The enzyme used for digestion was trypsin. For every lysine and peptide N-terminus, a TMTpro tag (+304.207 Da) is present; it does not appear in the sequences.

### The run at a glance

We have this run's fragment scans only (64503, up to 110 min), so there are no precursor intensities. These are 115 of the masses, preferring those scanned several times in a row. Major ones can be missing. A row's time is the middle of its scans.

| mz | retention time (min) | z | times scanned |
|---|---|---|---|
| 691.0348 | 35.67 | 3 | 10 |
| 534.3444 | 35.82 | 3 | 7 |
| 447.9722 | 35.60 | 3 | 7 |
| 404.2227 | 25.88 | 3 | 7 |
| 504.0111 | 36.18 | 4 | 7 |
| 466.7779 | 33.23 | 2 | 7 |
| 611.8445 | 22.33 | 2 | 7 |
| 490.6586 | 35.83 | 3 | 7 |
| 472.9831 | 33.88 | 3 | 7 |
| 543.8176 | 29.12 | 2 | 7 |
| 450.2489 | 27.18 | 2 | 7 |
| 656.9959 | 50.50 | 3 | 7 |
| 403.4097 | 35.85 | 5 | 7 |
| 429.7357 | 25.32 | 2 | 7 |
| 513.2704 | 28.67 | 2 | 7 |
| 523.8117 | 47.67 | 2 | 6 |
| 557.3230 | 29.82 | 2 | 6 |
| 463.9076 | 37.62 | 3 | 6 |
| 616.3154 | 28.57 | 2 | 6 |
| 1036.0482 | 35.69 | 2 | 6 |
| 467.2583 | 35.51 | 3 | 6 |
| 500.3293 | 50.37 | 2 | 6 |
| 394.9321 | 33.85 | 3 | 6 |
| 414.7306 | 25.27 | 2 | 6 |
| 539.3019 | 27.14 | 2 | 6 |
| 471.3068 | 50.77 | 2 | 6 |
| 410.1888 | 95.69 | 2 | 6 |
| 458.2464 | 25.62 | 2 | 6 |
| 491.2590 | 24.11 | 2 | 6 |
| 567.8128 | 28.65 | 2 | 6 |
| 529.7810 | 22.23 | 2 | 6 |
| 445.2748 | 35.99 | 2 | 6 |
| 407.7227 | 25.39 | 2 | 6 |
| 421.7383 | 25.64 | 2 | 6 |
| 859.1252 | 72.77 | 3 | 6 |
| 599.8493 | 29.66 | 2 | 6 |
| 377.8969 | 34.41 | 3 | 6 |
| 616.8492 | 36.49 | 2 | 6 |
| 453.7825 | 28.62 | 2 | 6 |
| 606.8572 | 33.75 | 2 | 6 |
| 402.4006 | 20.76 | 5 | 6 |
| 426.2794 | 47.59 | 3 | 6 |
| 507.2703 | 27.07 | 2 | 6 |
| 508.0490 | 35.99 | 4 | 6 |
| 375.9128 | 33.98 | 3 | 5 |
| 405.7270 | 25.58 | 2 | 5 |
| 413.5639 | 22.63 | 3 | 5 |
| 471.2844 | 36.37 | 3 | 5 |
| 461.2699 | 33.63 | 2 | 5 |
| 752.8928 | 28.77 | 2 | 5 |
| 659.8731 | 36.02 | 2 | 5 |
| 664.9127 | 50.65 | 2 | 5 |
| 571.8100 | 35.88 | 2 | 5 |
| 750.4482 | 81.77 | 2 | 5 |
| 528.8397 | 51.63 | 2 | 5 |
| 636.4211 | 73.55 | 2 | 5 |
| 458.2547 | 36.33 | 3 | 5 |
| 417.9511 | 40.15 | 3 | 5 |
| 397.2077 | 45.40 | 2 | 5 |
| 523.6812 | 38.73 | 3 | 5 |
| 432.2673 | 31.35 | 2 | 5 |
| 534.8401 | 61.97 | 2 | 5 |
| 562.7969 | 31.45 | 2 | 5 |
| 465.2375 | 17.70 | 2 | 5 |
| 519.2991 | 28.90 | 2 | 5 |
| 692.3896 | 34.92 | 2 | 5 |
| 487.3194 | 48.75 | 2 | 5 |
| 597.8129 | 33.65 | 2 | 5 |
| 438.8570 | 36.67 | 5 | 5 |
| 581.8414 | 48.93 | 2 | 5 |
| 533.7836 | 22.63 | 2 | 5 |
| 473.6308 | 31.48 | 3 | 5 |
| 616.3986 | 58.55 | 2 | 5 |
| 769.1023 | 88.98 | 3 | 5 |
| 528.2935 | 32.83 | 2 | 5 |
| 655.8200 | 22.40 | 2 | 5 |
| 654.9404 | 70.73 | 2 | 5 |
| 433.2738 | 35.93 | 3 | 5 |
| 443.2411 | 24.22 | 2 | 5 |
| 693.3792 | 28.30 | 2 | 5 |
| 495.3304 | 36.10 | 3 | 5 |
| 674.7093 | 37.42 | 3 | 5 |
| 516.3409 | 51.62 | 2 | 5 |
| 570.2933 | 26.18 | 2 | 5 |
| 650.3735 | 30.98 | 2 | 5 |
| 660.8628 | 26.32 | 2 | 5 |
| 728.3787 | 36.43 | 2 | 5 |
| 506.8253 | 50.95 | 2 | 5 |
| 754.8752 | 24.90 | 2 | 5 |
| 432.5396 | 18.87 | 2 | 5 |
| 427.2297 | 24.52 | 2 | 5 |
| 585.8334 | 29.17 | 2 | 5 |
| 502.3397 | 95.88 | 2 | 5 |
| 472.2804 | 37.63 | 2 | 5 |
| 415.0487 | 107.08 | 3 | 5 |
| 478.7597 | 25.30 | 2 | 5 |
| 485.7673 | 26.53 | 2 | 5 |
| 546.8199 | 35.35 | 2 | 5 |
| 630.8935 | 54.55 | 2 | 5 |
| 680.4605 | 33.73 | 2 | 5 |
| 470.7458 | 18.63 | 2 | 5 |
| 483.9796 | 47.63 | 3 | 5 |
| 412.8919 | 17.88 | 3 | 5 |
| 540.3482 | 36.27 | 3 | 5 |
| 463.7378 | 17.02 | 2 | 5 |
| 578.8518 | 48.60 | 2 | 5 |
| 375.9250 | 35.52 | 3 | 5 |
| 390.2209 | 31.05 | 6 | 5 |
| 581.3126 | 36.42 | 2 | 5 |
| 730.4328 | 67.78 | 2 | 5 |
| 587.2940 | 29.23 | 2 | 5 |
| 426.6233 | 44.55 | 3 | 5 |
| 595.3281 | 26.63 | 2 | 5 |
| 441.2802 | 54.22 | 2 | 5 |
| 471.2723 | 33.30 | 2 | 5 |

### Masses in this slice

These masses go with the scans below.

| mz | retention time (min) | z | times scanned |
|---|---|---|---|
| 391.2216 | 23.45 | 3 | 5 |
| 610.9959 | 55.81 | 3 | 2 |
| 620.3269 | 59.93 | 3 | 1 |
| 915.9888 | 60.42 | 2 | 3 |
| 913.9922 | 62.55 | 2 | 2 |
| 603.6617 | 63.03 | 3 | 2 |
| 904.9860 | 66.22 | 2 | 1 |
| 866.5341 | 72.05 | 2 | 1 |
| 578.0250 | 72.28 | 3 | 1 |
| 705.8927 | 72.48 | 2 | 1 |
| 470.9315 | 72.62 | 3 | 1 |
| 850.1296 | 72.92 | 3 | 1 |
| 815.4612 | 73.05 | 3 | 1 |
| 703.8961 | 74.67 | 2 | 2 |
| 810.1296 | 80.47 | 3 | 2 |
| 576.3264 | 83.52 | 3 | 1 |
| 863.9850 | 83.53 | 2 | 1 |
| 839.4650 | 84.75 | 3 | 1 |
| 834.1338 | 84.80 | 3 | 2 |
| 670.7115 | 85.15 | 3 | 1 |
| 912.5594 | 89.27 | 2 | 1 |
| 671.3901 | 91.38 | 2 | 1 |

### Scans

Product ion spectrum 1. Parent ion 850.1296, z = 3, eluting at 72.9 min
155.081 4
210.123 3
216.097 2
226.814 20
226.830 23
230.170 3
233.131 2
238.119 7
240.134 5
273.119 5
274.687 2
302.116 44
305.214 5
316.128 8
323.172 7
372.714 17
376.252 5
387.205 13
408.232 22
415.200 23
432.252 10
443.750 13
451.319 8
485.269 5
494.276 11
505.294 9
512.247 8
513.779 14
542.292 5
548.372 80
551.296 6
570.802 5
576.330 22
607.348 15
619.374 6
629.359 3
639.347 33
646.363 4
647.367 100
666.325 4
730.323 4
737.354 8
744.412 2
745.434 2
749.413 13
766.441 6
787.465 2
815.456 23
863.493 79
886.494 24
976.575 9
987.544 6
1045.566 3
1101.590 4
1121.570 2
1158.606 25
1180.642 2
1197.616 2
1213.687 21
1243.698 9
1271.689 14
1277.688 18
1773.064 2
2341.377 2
Assignments:
451.319	y1
548.372	y2
274.687	y2(2+)
766.441	y3
863.493	y4
432.252	y4(2+)
976.575	y5
1180.642	y7
1277.688	y8
639.347	y8(2+)
376.252	b1
505.294	b2
576.330	b3
647.367	b4
815.456	b6
886.494	b7
987.544	b8
1101.590	b10
1158.606	b11
1271.689	b12
749.413	y3-NH3
1213.687	y8-CH4SO
607.348	y8-CH4SO(2+)
629.359	b4-H2O
619.374	a4
787.465	a6
1243.698	a12
155.081	int PG
216.097	int TGG
240.134	int AAP
273.119	int TGGG
302.116	int PGM(ox)
316.128	int PW(diox)
415.200	int IPGM(ox)
730.323	int PGM(ox)LPW(diox)
305.214	intact tag
Possible peptides:
1. AEAAPAATGGGIPGM(ox)LPW(diox)PK | 80%
2. AEAAPAATGGGIP(ox)GMLPW(diox)PK | 10%

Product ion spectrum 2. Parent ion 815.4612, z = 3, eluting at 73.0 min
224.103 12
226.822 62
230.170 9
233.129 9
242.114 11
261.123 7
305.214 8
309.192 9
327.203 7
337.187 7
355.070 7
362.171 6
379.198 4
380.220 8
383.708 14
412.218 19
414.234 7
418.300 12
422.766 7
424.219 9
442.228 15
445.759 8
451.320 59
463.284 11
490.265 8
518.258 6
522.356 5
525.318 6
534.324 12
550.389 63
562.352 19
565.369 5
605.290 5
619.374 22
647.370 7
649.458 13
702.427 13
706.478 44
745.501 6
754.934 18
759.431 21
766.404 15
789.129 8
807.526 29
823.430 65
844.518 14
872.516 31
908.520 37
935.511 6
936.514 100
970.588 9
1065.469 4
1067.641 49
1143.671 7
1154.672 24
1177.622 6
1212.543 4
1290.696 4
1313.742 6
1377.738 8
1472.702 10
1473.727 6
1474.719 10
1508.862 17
Assignments:
451.320	y1
550.389	y2
649.458	y3
706.478	y4
807.526	y5
970.588	y6
1067.641	y7
534.324	y7(2+)
1154.672	y8
1508.862	y12
754.934	y12(2+)
463.284	b2
562.352	b3
619.374	b4
766.404	b5
823.430	b6
936.514	b7
1177.622	b10
1290.696	b11
1377.738	b12
525.318	y7-H2O(2+)
759.431	b6-CH4SO
872.516	b7-CH4SO
1313.742	b12-CH4SO
908.520	a7
224.103	int PGS-H2O
233.129	int PY-CO
242.114	int PGS
261.123	int PY
362.171	int PYT
442.228	int PGSIS
518.258	int PYTGV
305.214	intact tag
Possible peptides:
1. GTVGM(ox)GIPGSISPYTGVVK | 99%

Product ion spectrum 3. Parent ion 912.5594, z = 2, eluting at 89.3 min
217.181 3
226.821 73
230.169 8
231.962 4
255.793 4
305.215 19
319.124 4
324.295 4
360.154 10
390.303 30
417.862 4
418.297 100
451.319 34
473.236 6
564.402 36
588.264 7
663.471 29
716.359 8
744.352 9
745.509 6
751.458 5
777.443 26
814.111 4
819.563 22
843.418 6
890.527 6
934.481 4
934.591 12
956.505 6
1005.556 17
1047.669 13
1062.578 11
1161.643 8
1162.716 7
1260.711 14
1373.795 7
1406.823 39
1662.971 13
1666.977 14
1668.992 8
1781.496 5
Assignments:
451.319	y1
564.402	y2
663.471	y3
819.563	y5
934.591	y6
1047.669	y7
1406.823	y10
418.297	b1
777.443	b4
890.527	b5
1005.556	b6
1062.578	b7
1161.643	b8
1260.711	b9
1373.795	b10
745.509	y4-NH3
390.303	a1
360.154	int PFD
473.236	int PFDI
588.264	int PFDID
305.215	intact tag
Possible peptides:
1. LPFDIDGVVIK | 99%

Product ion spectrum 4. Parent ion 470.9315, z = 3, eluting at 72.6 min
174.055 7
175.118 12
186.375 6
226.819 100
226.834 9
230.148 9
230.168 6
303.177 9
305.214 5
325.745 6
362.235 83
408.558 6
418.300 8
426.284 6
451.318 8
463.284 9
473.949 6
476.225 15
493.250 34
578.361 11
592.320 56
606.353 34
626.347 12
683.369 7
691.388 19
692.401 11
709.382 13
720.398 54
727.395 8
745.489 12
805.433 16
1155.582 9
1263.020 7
Assignments:
175.118	y1
303.177	y2
493.250	y3
592.320	y4
691.388	y5
805.433	y6
362.235	b1
606.353	b3
720.398	b4
476.225	y3-NH3
578.361	a3
692.401	a4
305.214	intact tag
Possible peptides:
1. GPFNVVW(kyn)QR | 90%

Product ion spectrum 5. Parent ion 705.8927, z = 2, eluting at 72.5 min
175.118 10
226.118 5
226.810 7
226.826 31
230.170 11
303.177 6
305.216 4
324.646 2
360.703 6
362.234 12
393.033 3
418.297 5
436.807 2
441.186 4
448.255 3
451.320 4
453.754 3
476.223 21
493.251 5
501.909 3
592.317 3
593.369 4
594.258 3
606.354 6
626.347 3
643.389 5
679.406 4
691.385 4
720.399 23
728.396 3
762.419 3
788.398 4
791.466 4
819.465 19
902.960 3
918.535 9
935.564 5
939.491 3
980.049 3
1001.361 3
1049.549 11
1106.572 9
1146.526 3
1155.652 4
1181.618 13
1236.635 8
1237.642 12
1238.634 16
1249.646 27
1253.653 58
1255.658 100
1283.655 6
The same neutral mass as scan 4, in a different charge state and at about the same time. Shared peaks include that scan's b1, b3, b4, y1, y2, y3, y4 and y5.
Assignments:
175.118	y1
303.177	y2
493.251	y3
592.317	y4
691.385	y5
1049.549	y8
362.234	b1
606.354	b3
720.399	b4
819.465	b5
918.535	b6
476.223	y3-NH3
788.398	y6-NH3
791.466	a5
305.216	intact tag
Possible peptides:
1. GPFNVVW(kyn)QR | 90%

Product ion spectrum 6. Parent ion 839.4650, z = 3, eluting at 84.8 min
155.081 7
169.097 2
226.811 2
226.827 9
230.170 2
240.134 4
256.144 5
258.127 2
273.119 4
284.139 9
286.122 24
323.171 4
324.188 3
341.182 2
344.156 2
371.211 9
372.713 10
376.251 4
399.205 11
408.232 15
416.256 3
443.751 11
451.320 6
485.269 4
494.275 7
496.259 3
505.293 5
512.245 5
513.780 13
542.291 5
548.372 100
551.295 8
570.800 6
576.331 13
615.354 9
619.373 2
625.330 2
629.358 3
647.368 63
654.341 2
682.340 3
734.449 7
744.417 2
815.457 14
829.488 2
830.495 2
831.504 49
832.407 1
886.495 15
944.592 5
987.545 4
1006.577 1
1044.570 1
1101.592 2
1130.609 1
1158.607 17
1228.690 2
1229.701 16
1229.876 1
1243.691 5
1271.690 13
Assignments:
451.320	y1
548.372	y2
734.449	y3
831.504	y4
416.256	y4(2+)
944.592	y5
376.251	b1
505.293	b2
576.331	b3
647.368	b4
744.417	b5
815.457	b6
886.495	b7
987.545	b8
1044.570	b9
1101.592	b10
1158.607	b11
1271.690	b12
629.358	b4-H2O
619.373	a4
1130.609	a11
1243.691	a12
155.081	int PG
169.097	int AP
240.134	int AAP
256.144	int PW-CO
273.119	int TGGG
284.139	int PW
341.182	int PAAT
494.275	int LPWP
Possible peptides:
1. AEAAPAATGGGIPGM(ox)LPWPK | 99%

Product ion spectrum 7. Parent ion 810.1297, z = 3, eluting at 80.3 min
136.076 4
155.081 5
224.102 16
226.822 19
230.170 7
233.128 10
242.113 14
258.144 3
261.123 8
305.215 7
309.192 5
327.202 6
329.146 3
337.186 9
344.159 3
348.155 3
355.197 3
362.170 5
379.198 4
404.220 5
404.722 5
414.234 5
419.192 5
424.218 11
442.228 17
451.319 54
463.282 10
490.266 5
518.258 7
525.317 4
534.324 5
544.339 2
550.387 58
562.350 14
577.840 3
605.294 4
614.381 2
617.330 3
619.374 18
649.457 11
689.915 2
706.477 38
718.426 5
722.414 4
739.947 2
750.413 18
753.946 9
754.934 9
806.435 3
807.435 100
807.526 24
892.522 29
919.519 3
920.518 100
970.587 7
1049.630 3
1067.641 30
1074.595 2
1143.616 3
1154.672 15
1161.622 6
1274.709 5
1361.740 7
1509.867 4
Compared with scan 2, the neutral mass is about 15.99 Da lighter. The peaks in common include scan 2's y3, y4, y5, y6, y7, y7(2+), y8 and y12(2+). Moved by the same mass: scan 2's b5 to 750.413, b6 to 807.435, b7 to 920.518, b10 to 1161.622, b11 to 1274.709.
Assignments:
451.319	y1
550.387	y2
649.457	y3
706.477	y4
807.526	y5
970.587	y6
1067.641	y7
534.324	y7(2+)
1154.672	y8
577.840	y8(2+)
754.934	y12(2+)
463.282	b2
562.350	b3
619.374	b4
750.413	b5
807.435	b6
920.518	b7
1074.595	b9
1161.622	b10
1274.709	b11
1361.740	b12
1049.630	y7-H2O
525.317	y7-H2O(2+)
544.339	b3-H2O
1143.616	b10-H2O
722.414	a5
892.522	a7
155.081	int PG
224.102	int PGS-H2O
233.128	int PY-CO
242.113	int PGS
258.144	int TVG
261.123	int PY
344.159	int PYT-H2O
348.155	int SPY
355.197	int IPGS
362.170	int PYT
419.192	int PYTG
442.228	int PGSIS
518.258	int PYTGV
617.330	int PYTGVV
136.076	imm Y
305.215	intact tag
Possible peptides:
1. GTVGMGIPGSISPYTGVVK | 99%

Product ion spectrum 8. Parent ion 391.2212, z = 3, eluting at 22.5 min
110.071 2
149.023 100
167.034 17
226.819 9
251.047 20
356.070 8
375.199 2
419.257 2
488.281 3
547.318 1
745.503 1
Assignments:
375.199	y3
488.281	y4
419.257	b1
547.318	b2
110.071	imm H
Possible peptides:
1. NQHLAER | 90%

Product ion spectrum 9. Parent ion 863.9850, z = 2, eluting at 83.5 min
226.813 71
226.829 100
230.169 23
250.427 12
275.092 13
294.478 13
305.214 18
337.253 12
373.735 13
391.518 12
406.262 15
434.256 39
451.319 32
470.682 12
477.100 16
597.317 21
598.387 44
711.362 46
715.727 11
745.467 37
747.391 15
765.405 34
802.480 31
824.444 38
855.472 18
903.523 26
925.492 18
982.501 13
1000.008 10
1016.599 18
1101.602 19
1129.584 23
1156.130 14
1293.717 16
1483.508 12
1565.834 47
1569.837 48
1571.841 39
Assignments:
451.319	y1
598.387	y2
802.480	y4
903.523	y5
1016.599	y6
1293.717	y8
434.256	b1
597.317	b2
711.362	b3
824.444	b4
925.492	b5
1129.584	b7
406.262	a1
855.472	precursor-NH3(2+)
305.214	intact tag
Possible peptides:
1. EYNLTGFFK | 99%

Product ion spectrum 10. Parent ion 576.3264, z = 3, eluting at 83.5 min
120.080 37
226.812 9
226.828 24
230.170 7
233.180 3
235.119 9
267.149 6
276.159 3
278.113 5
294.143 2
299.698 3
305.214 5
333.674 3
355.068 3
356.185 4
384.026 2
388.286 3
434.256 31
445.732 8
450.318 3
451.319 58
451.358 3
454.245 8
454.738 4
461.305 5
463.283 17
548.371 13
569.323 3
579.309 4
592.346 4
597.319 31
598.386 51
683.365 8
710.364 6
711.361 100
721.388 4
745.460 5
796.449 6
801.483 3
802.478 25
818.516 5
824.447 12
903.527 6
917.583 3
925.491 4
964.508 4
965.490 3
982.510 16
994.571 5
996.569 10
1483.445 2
Same neutral mass as scan 9, at another charge and at about the same time. Shared peaks include that scan's b2, b3, b4, b5, y1, y2, y4 and y5.
Assignments:
451.319	y1
598.386	y2
299.698	y2(2+)
745.460	y3
802.478	y4
903.527	y5
434.256	b1
597.319	b2
711.361	b3
824.447	b4
925.491	b5
982.510	b6
579.309	b2-H2O
964.508	b6-H2O
965.490	b6-NH3
569.323	a2
683.365	a3
796.449	a4
278.113	int YN
120.080	imm F
305.214	intact tag
Possible peptides:
1. EYNLTGFFK | 99%

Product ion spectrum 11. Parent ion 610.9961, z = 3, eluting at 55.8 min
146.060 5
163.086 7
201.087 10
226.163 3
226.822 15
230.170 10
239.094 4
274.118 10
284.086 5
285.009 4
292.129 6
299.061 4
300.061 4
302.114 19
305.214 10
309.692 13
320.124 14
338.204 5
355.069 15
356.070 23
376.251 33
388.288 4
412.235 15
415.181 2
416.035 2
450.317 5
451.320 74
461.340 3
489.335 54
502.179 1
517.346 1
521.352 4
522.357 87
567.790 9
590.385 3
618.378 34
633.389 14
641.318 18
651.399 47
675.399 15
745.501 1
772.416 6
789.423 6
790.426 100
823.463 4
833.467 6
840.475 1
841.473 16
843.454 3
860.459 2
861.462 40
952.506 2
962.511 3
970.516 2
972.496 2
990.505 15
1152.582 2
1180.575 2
Assignments:
451.320	y1
226.163	y1(2+)
522.357	y2
651.399	y3
841.473	y4
970.516	y5
376.251	b1
489.335	b2
618.378	b3
675.399	b4
790.426	b5
861.462	b6
990.505	b7
1180.575	b8
633.389	y3-H2O
823.463	y4-H2O
412.235	y4-H2O(2+)
952.506	y5-H2O
772.416	b5-H2O
843.454	b6-H2O
972.496	b7-H2O
461.340	a2
590.385	a3
833.467	a6
962.511	a7
1152.582	a8
201.087	int AE
292.129	int EW(kyn)-CO
302.114	int EW(kyn)-H2O
320.124	int EW(kyn)
415.181	int LEGD
305.214	intact tag
Possible peptides:
1. ALEGDAEW(kyn)EAK | 90%

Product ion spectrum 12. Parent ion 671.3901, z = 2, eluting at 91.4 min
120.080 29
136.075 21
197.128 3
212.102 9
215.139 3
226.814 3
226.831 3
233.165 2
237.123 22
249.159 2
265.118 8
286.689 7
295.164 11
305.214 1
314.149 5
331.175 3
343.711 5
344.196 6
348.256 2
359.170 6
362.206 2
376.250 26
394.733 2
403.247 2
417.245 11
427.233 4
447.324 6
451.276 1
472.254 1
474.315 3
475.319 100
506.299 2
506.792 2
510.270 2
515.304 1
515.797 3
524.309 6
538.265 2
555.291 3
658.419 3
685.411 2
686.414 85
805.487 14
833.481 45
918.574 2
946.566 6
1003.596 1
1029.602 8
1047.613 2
Assignments:
295.164	y2
376.250	b1
475.319	b2
686.414	b4
833.481	b5
946.566	b6
1047.613	b7
1029.602	b7-H2O
348.256	a1
447.324	a2
658.419	a4
805.487	a5
918.574	a6
197.128	int VP
212.102	int PN
215.139	int IT
237.123	int TY-CO
265.118	int TY
344.196	int FIT-H2O
359.170	int PNF
362.206	int FIT
472.254	int PNFI
120.080	imm F
136.075	imm Y
305.214	intact tag
Possible peptides:
1. AVPNFITYI | 99%

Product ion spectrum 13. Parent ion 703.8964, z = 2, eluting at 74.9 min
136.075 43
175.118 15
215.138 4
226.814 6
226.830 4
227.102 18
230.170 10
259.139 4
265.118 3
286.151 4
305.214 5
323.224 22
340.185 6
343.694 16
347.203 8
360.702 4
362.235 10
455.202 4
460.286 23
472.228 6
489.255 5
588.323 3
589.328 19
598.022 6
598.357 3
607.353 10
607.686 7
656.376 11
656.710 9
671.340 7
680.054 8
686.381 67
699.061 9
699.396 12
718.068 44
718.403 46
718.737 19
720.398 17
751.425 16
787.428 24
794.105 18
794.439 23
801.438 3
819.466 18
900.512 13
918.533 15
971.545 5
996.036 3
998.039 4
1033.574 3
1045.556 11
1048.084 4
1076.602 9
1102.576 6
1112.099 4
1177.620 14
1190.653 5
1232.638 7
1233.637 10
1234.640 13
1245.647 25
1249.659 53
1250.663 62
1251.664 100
Relative to scan 5, this peptide measures about 3.99 Da lighter. Recurring here: that scan's b1, b4, b5, b6 and y1. Moved by the same mass: scan 5's y3 to 489.255, y4 to 588.323, y8 to 1045.556.
Assignments:
175.118	y1
489.255	y3
588.323	y4
801.438	y6
1045.556	y8
362.235	b1
720.398	b4
819.466	b5
918.533	b6
286.151	y2-NH3
472.228	y3-NH3
305.214	intact tag
Possible peptides:
1. GPFNVVWQR | 90%

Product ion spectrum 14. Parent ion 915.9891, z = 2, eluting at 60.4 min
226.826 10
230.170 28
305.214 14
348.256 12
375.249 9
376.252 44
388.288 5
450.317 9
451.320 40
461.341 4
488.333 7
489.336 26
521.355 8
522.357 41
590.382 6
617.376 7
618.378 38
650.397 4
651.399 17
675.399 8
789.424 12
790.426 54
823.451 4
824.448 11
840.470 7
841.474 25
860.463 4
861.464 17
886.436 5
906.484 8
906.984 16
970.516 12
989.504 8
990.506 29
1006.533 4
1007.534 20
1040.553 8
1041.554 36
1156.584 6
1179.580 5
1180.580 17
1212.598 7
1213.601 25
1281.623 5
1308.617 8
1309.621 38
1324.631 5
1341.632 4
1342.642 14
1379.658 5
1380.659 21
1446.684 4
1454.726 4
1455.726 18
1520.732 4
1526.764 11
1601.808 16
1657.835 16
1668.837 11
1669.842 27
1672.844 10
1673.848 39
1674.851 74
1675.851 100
Same neutral mass as scan 11, in a different charge state, but 5 min later. Shared peaks include that scan's b6, b7, b8, y1, y2, y3, y4 and y5.
Assignments:
451.320	y1
522.357	y2
651.399	y3
841.474	y4
970.516	y5
1041.554	y6
1156.584	y7
1213.601	y8
1342.642	y9
1455.726	y10
376.252	b1
489.336	b2
618.378	b3
675.399	b4
790.426	b5
861.464	b6
990.506	b7
1180.580	b8
1309.621	b9
1380.659	b10
824.448	y4-NH3
1324.631	y9-H2O
348.256	a1
461.341	a2
590.382	a3
1281.623	a9
906.984	precursor-H2O(2+)
305.214	intact tag
Possible peptides:
1. ALEGDAEW(kyn)EAK | 90%

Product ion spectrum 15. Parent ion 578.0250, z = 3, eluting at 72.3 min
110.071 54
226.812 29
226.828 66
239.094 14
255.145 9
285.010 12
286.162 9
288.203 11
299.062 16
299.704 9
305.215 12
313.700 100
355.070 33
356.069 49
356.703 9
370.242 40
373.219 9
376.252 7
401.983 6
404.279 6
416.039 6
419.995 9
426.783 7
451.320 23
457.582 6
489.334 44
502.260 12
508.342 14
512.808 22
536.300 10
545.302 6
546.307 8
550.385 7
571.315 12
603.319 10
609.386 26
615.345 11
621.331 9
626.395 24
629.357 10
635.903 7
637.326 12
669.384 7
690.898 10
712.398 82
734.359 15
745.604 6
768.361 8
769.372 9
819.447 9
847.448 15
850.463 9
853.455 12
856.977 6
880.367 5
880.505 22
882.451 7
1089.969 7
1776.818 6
Assignments:
451.320	y1
508.342	y2
609.386	y3
880.505	y6
376.252	b1
489.334	b2
626.395	b3
313.700	b3(2+)
370.242	b4(2+)
426.783	b5(2+)
512.808	b7(2+)
110.071	imm H
305.215	intact tag
Possible peptides:
1. ALHLIGDVTGK | 99%

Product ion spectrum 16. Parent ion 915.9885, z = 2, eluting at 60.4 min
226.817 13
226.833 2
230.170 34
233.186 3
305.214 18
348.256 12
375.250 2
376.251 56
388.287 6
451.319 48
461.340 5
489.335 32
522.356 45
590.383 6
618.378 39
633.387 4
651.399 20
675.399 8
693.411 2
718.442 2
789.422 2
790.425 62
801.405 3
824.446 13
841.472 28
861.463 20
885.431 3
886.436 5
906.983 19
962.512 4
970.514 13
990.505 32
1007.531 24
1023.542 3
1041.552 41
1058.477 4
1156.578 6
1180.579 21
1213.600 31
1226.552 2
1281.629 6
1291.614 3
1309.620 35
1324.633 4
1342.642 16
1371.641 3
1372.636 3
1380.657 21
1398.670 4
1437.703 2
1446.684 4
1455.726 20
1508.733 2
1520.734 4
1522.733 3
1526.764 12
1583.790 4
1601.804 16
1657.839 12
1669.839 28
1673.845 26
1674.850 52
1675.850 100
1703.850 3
Same precursor as scan 14 and at about the same time. The peaks in common include scan 14's y3, y4, y5, y6, y7, y8, y9 and y10.
Assignments:
451.319	y1
522.356	y2
651.399	y3
841.472	y4
970.514	y5
1041.552	y6
1156.578	y7
1213.600	y8
1342.642	y9
1455.726	y10
376.251	b1
489.335	b2
618.378	b3
675.399	b4
790.425	b5
861.463	b6
990.505	b7
1180.579	b8
1309.620	b9
1380.657	b10
633.387	y3-H2O
824.446	y4-NH3
1023.542	y6-H2O
1324.633	y9-H2O
1437.703	y10-H2O
1291.614	b9-H2O
348.256	a1
461.340	a2
590.383	a3
962.512	a7
1281.629	a9
906.983	precursor-H2O(2+)
305.214	intact tag
Possible peptides:
1. ALEGDAEW(kyn)EAK | 90%

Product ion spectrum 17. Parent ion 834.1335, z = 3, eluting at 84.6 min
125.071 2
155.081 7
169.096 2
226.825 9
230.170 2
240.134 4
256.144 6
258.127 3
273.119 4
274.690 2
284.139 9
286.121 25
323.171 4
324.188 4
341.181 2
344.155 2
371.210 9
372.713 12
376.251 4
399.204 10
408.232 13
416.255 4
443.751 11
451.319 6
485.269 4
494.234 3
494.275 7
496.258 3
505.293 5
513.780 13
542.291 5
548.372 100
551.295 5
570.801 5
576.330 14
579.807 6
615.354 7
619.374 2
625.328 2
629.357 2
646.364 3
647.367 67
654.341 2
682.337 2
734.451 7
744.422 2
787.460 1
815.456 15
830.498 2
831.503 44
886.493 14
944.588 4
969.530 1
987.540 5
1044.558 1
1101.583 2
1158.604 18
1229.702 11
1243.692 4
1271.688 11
Relative to scan 6, the neutral mass is about 15.99 Da lighter. Shared peaks include scan 6's b11, b12, y1, y2, y3, y4, y4(2+) and y5.
Assignments:
451.319	y1
548.372	y2
274.690	y2(2+)
734.451	y3
831.503	y4
416.255	y4(2+)
944.588	y5
1229.702	y8
615.354	y8(2+)
376.251	b1
505.293	b2
576.330	b3
647.367	b4
744.422	b5
815.456	b6
886.493	b7
987.540	b8
1044.558	b9
1101.583	b10
1158.604	b11
1271.688	b12
629.357	b4-H2O
969.530	b8-H2O
619.374	a4
787.460	a6
1243.692	a12
155.081	int PG
169.096	int AP
240.134	int AAP
256.144	int PW-CO
273.119	int TGGG
284.139	int PW
286.121	int PGM
341.181	int PAAT
399.204	int IPGM
494.275	int LPWP
496.258	int PGMLP
682.337	int PGMLPW
Possible peptides:
1. AEAAPAATGGGIPGMLPWPK | 99%

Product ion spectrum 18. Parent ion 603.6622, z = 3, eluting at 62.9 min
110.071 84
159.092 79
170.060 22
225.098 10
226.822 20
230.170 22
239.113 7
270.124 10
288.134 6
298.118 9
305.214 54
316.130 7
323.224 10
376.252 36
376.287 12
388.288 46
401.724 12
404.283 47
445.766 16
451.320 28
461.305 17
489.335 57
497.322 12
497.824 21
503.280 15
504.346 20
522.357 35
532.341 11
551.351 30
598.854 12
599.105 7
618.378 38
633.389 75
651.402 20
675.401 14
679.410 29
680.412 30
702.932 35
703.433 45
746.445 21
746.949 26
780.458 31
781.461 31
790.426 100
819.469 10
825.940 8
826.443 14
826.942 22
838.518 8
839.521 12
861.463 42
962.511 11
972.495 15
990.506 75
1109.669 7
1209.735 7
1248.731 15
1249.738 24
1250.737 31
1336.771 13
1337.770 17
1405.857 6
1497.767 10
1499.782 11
Against scan 16, this peptide measures about 22.00 Da lighter. Recurring here: scan 16's b2, b3, b4, b5, b6, b7, y1 and y2. Moved by the same mass: scan 16's y4 to 819.469.
Assignments:
451.320	y1
522.357	y2
633.389	y3
819.469	y4
376.252	b1
489.335	b2
618.378	b3
675.401	b4
790.426	b5
861.463	b6
990.506	b7
504.346	y2-H2O
401.724	y4-NH3(2+)
972.495	b7-H2O
962.511	a7
159.092	imm W
305.214	intact tag
Possible peptides:
1. ALEGDAEWE(-h2o)AK | 75%
2. ALEGDAE(-h2o)WEAK | 10%

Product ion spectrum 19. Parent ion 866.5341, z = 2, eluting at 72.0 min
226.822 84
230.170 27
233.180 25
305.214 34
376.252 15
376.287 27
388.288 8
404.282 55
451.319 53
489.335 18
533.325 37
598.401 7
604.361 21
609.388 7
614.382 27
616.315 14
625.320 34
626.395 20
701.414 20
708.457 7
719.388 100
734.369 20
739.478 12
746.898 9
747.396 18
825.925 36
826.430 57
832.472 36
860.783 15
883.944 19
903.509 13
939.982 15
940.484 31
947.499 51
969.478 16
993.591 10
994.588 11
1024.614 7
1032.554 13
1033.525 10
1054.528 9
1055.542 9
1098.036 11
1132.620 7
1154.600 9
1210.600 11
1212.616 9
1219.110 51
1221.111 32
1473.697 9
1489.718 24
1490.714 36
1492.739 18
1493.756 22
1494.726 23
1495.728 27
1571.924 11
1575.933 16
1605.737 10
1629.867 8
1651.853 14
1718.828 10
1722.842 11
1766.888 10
Same neutral mass as scan 15, at another charge and at about the same time. The peaks in common include scan 15's b1, b2, b3, y1 and y3.
Assignments:
451.319	y1
609.388	y3
708.457	y4
993.591	y7
376.252	b1
489.335	b2
626.395	b3
739.478	b4
1024.614	b7
598.401	a3
305.214	intact tag
994.588	y7+i
Possible peptides:
1. ALHLIGDVTGK | 90%

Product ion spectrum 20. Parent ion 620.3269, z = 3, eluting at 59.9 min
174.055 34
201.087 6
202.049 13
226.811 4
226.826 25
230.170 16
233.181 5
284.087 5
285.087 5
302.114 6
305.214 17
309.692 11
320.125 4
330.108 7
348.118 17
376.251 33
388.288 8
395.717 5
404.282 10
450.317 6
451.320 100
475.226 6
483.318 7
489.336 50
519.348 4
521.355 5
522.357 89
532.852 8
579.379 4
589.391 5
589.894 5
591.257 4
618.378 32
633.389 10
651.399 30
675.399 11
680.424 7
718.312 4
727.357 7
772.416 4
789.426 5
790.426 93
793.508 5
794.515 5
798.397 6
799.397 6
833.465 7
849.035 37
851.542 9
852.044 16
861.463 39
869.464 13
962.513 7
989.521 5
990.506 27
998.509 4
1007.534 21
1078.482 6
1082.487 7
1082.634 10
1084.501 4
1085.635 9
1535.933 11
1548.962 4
Compared with scan 11, the neutral mass is about 27.99 Da heavier. The peaks in common include scan 11's b3, b4, b5, b6, b7, y1, y2 and y3. Moved by the same mass: scan 11's y4 to 869.464, y5 to 998.509.
Assignments:
451.320	y1
522.357	y2
651.399	y3
869.464	y4
998.509	y5
376.251	b1
489.336	b2
618.378	b3
675.399	b4
790.426	b5
861.463	b6
990.506	b7
633.389	y3-H2O
772.416	b5-H2O
833.465	a6
962.513	a7
201.087	int AE
320.125	int EW(diox)-CO
330.108	int EW(diox)-H2O
348.118	int EW(diox)
305.214	intact tag
Possible peptides:
1. ALEGDAEW(diox)EAK | 90%

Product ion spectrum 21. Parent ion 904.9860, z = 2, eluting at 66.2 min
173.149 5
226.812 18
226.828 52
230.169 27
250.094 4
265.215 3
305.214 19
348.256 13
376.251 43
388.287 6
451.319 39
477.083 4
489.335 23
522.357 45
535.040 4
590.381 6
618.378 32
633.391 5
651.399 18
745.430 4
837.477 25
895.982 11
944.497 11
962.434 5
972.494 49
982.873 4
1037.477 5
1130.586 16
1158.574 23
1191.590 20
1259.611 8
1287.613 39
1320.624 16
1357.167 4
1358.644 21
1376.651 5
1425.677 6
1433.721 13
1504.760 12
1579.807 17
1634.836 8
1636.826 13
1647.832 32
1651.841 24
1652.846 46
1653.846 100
Against scan 16, the neutral mass is about 22.01 Da lighter. Shared peaks include that scan's b1, b2, b3, y1, y2 and y3. Moved by the same mass: that scan's b8 to 1158.574, b9 to 1287.613, b10 to 1358.644, y8 to 1191.590, y10 to 1433.721.
Assignments:
451.319	y1
522.357	y2
651.399	y3
837.477	y4
1191.590	y8
1433.721	y10
376.251	b1
489.335	b2
618.378	b3
972.494	b7
1158.574	b8
1287.613	b9
1358.644	b10
633.391	y3-H2O
348.256	a1
590.381	a3
944.497	a7
1130.586	a8
895.982	precursor-H2O(2+)
305.214	intact tag
Possible peptides:
1. ALEGD(-h2o)AEWEAK | 60%
2. ALEGDAE(-h2o)WEAK | 25%

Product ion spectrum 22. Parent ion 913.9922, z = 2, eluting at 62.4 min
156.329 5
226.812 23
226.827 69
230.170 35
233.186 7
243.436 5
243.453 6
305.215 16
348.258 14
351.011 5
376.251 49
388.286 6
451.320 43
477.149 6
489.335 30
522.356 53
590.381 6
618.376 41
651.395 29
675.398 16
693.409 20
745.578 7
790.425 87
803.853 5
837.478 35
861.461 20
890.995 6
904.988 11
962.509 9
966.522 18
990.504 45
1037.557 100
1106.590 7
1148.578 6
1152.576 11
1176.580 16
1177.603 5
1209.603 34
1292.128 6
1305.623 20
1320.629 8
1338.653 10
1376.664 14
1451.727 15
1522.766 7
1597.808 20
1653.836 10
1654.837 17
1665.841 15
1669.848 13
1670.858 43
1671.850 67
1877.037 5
Against scan 16, the neutral mass is about 3.99 Da lighter. The peaks in common include that scan's b3, b4, b5, b6, b7, y1, y2 and y3. Shifted by that mass: that scan's b8 to 1176.580, b9 to 1305.623, b10 to 1376.664, y4 to 837.478, y5 to 966.522.
Assignments:
451.320	y1
522.356	y2
651.395	y3
837.478	y4
966.522	y5
1037.557	y6
1152.576	y7
1209.603	y8
1338.653	y9
1451.727	y10
376.251	b1
489.335	b2
618.376	b3
675.398	b4
790.425	b5
861.461	b6
990.504	b7
1176.580	b8
1305.623	b9
1376.664	b10
1320.629	y9-H2O
348.258	a1
590.381	a3
962.509	a7
904.988	precursor-H2O(2+)
305.215	intact tag
Possible peptides:
1. ALEGDAEWEAK | 99%

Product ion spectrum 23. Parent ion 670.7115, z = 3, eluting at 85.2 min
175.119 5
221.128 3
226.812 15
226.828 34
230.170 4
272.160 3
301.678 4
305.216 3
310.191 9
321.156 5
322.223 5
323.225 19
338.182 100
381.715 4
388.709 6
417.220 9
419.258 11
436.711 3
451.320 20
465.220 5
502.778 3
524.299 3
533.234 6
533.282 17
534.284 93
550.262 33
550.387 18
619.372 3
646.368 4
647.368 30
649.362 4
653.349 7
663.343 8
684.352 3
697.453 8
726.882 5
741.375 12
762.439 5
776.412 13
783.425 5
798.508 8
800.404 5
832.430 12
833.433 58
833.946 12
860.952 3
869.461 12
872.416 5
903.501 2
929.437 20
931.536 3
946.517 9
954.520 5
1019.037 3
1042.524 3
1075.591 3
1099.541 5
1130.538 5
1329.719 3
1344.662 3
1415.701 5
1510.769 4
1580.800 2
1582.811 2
Assignments:
451.320	y1
550.387	y2
697.453	y3
798.508	y4
684.352	b3
741.375	b4
872.416	b5
929.437	b6
1042.524	b7
1099.541	b8
305.216	intact tag
Possible peptides:
1. SEYGMGLGLTFVK | 90%

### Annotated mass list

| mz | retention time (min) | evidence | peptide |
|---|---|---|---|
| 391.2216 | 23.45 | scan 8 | NQHLAER |
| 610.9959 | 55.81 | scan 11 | ALEGDAEW(kyn)EAK |
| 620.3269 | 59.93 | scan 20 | ALEGDAEW(diox)EAK |
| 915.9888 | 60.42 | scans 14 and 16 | ALEGDAEW(kyn)EAK |
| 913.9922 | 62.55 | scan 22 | ALEGDAEWEAK |
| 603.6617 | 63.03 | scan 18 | ALEGDAEWE(-h2o)AK (site uncertain) |
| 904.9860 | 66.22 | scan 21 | ALEGD(-h2o)AEWEAK (site uncertain) |
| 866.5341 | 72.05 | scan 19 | ALHLIGDVTGK |
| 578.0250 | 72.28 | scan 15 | ALHLIGDVTGK |
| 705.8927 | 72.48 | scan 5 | GPFNVVW(kyn)QR |
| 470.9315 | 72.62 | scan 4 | GPFNVVW(kyn)QR |
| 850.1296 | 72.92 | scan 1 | AEAAPAATGGGIPGM(ox)LPW(diox)PK (site uncertain) |
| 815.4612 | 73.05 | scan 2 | GTVGM(ox)GIPGSISPYTGVVK |
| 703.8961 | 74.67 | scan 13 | GPFNVVWQR |
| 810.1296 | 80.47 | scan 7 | GTVGMGIPGSISPYTGVVK |
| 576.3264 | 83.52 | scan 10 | EYNLTGFFK |
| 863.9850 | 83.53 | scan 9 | EYNLTGFFK |
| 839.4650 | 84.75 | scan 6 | AEAAPAATGGGIPGM(ox)LPWPK |
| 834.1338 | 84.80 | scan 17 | AEAAPAATGGGIPGMLPWPK |
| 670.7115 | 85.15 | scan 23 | SEYGMGLGLTFVK |
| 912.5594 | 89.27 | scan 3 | LPFDIDGVVIK |
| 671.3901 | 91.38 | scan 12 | AVPNFITYI |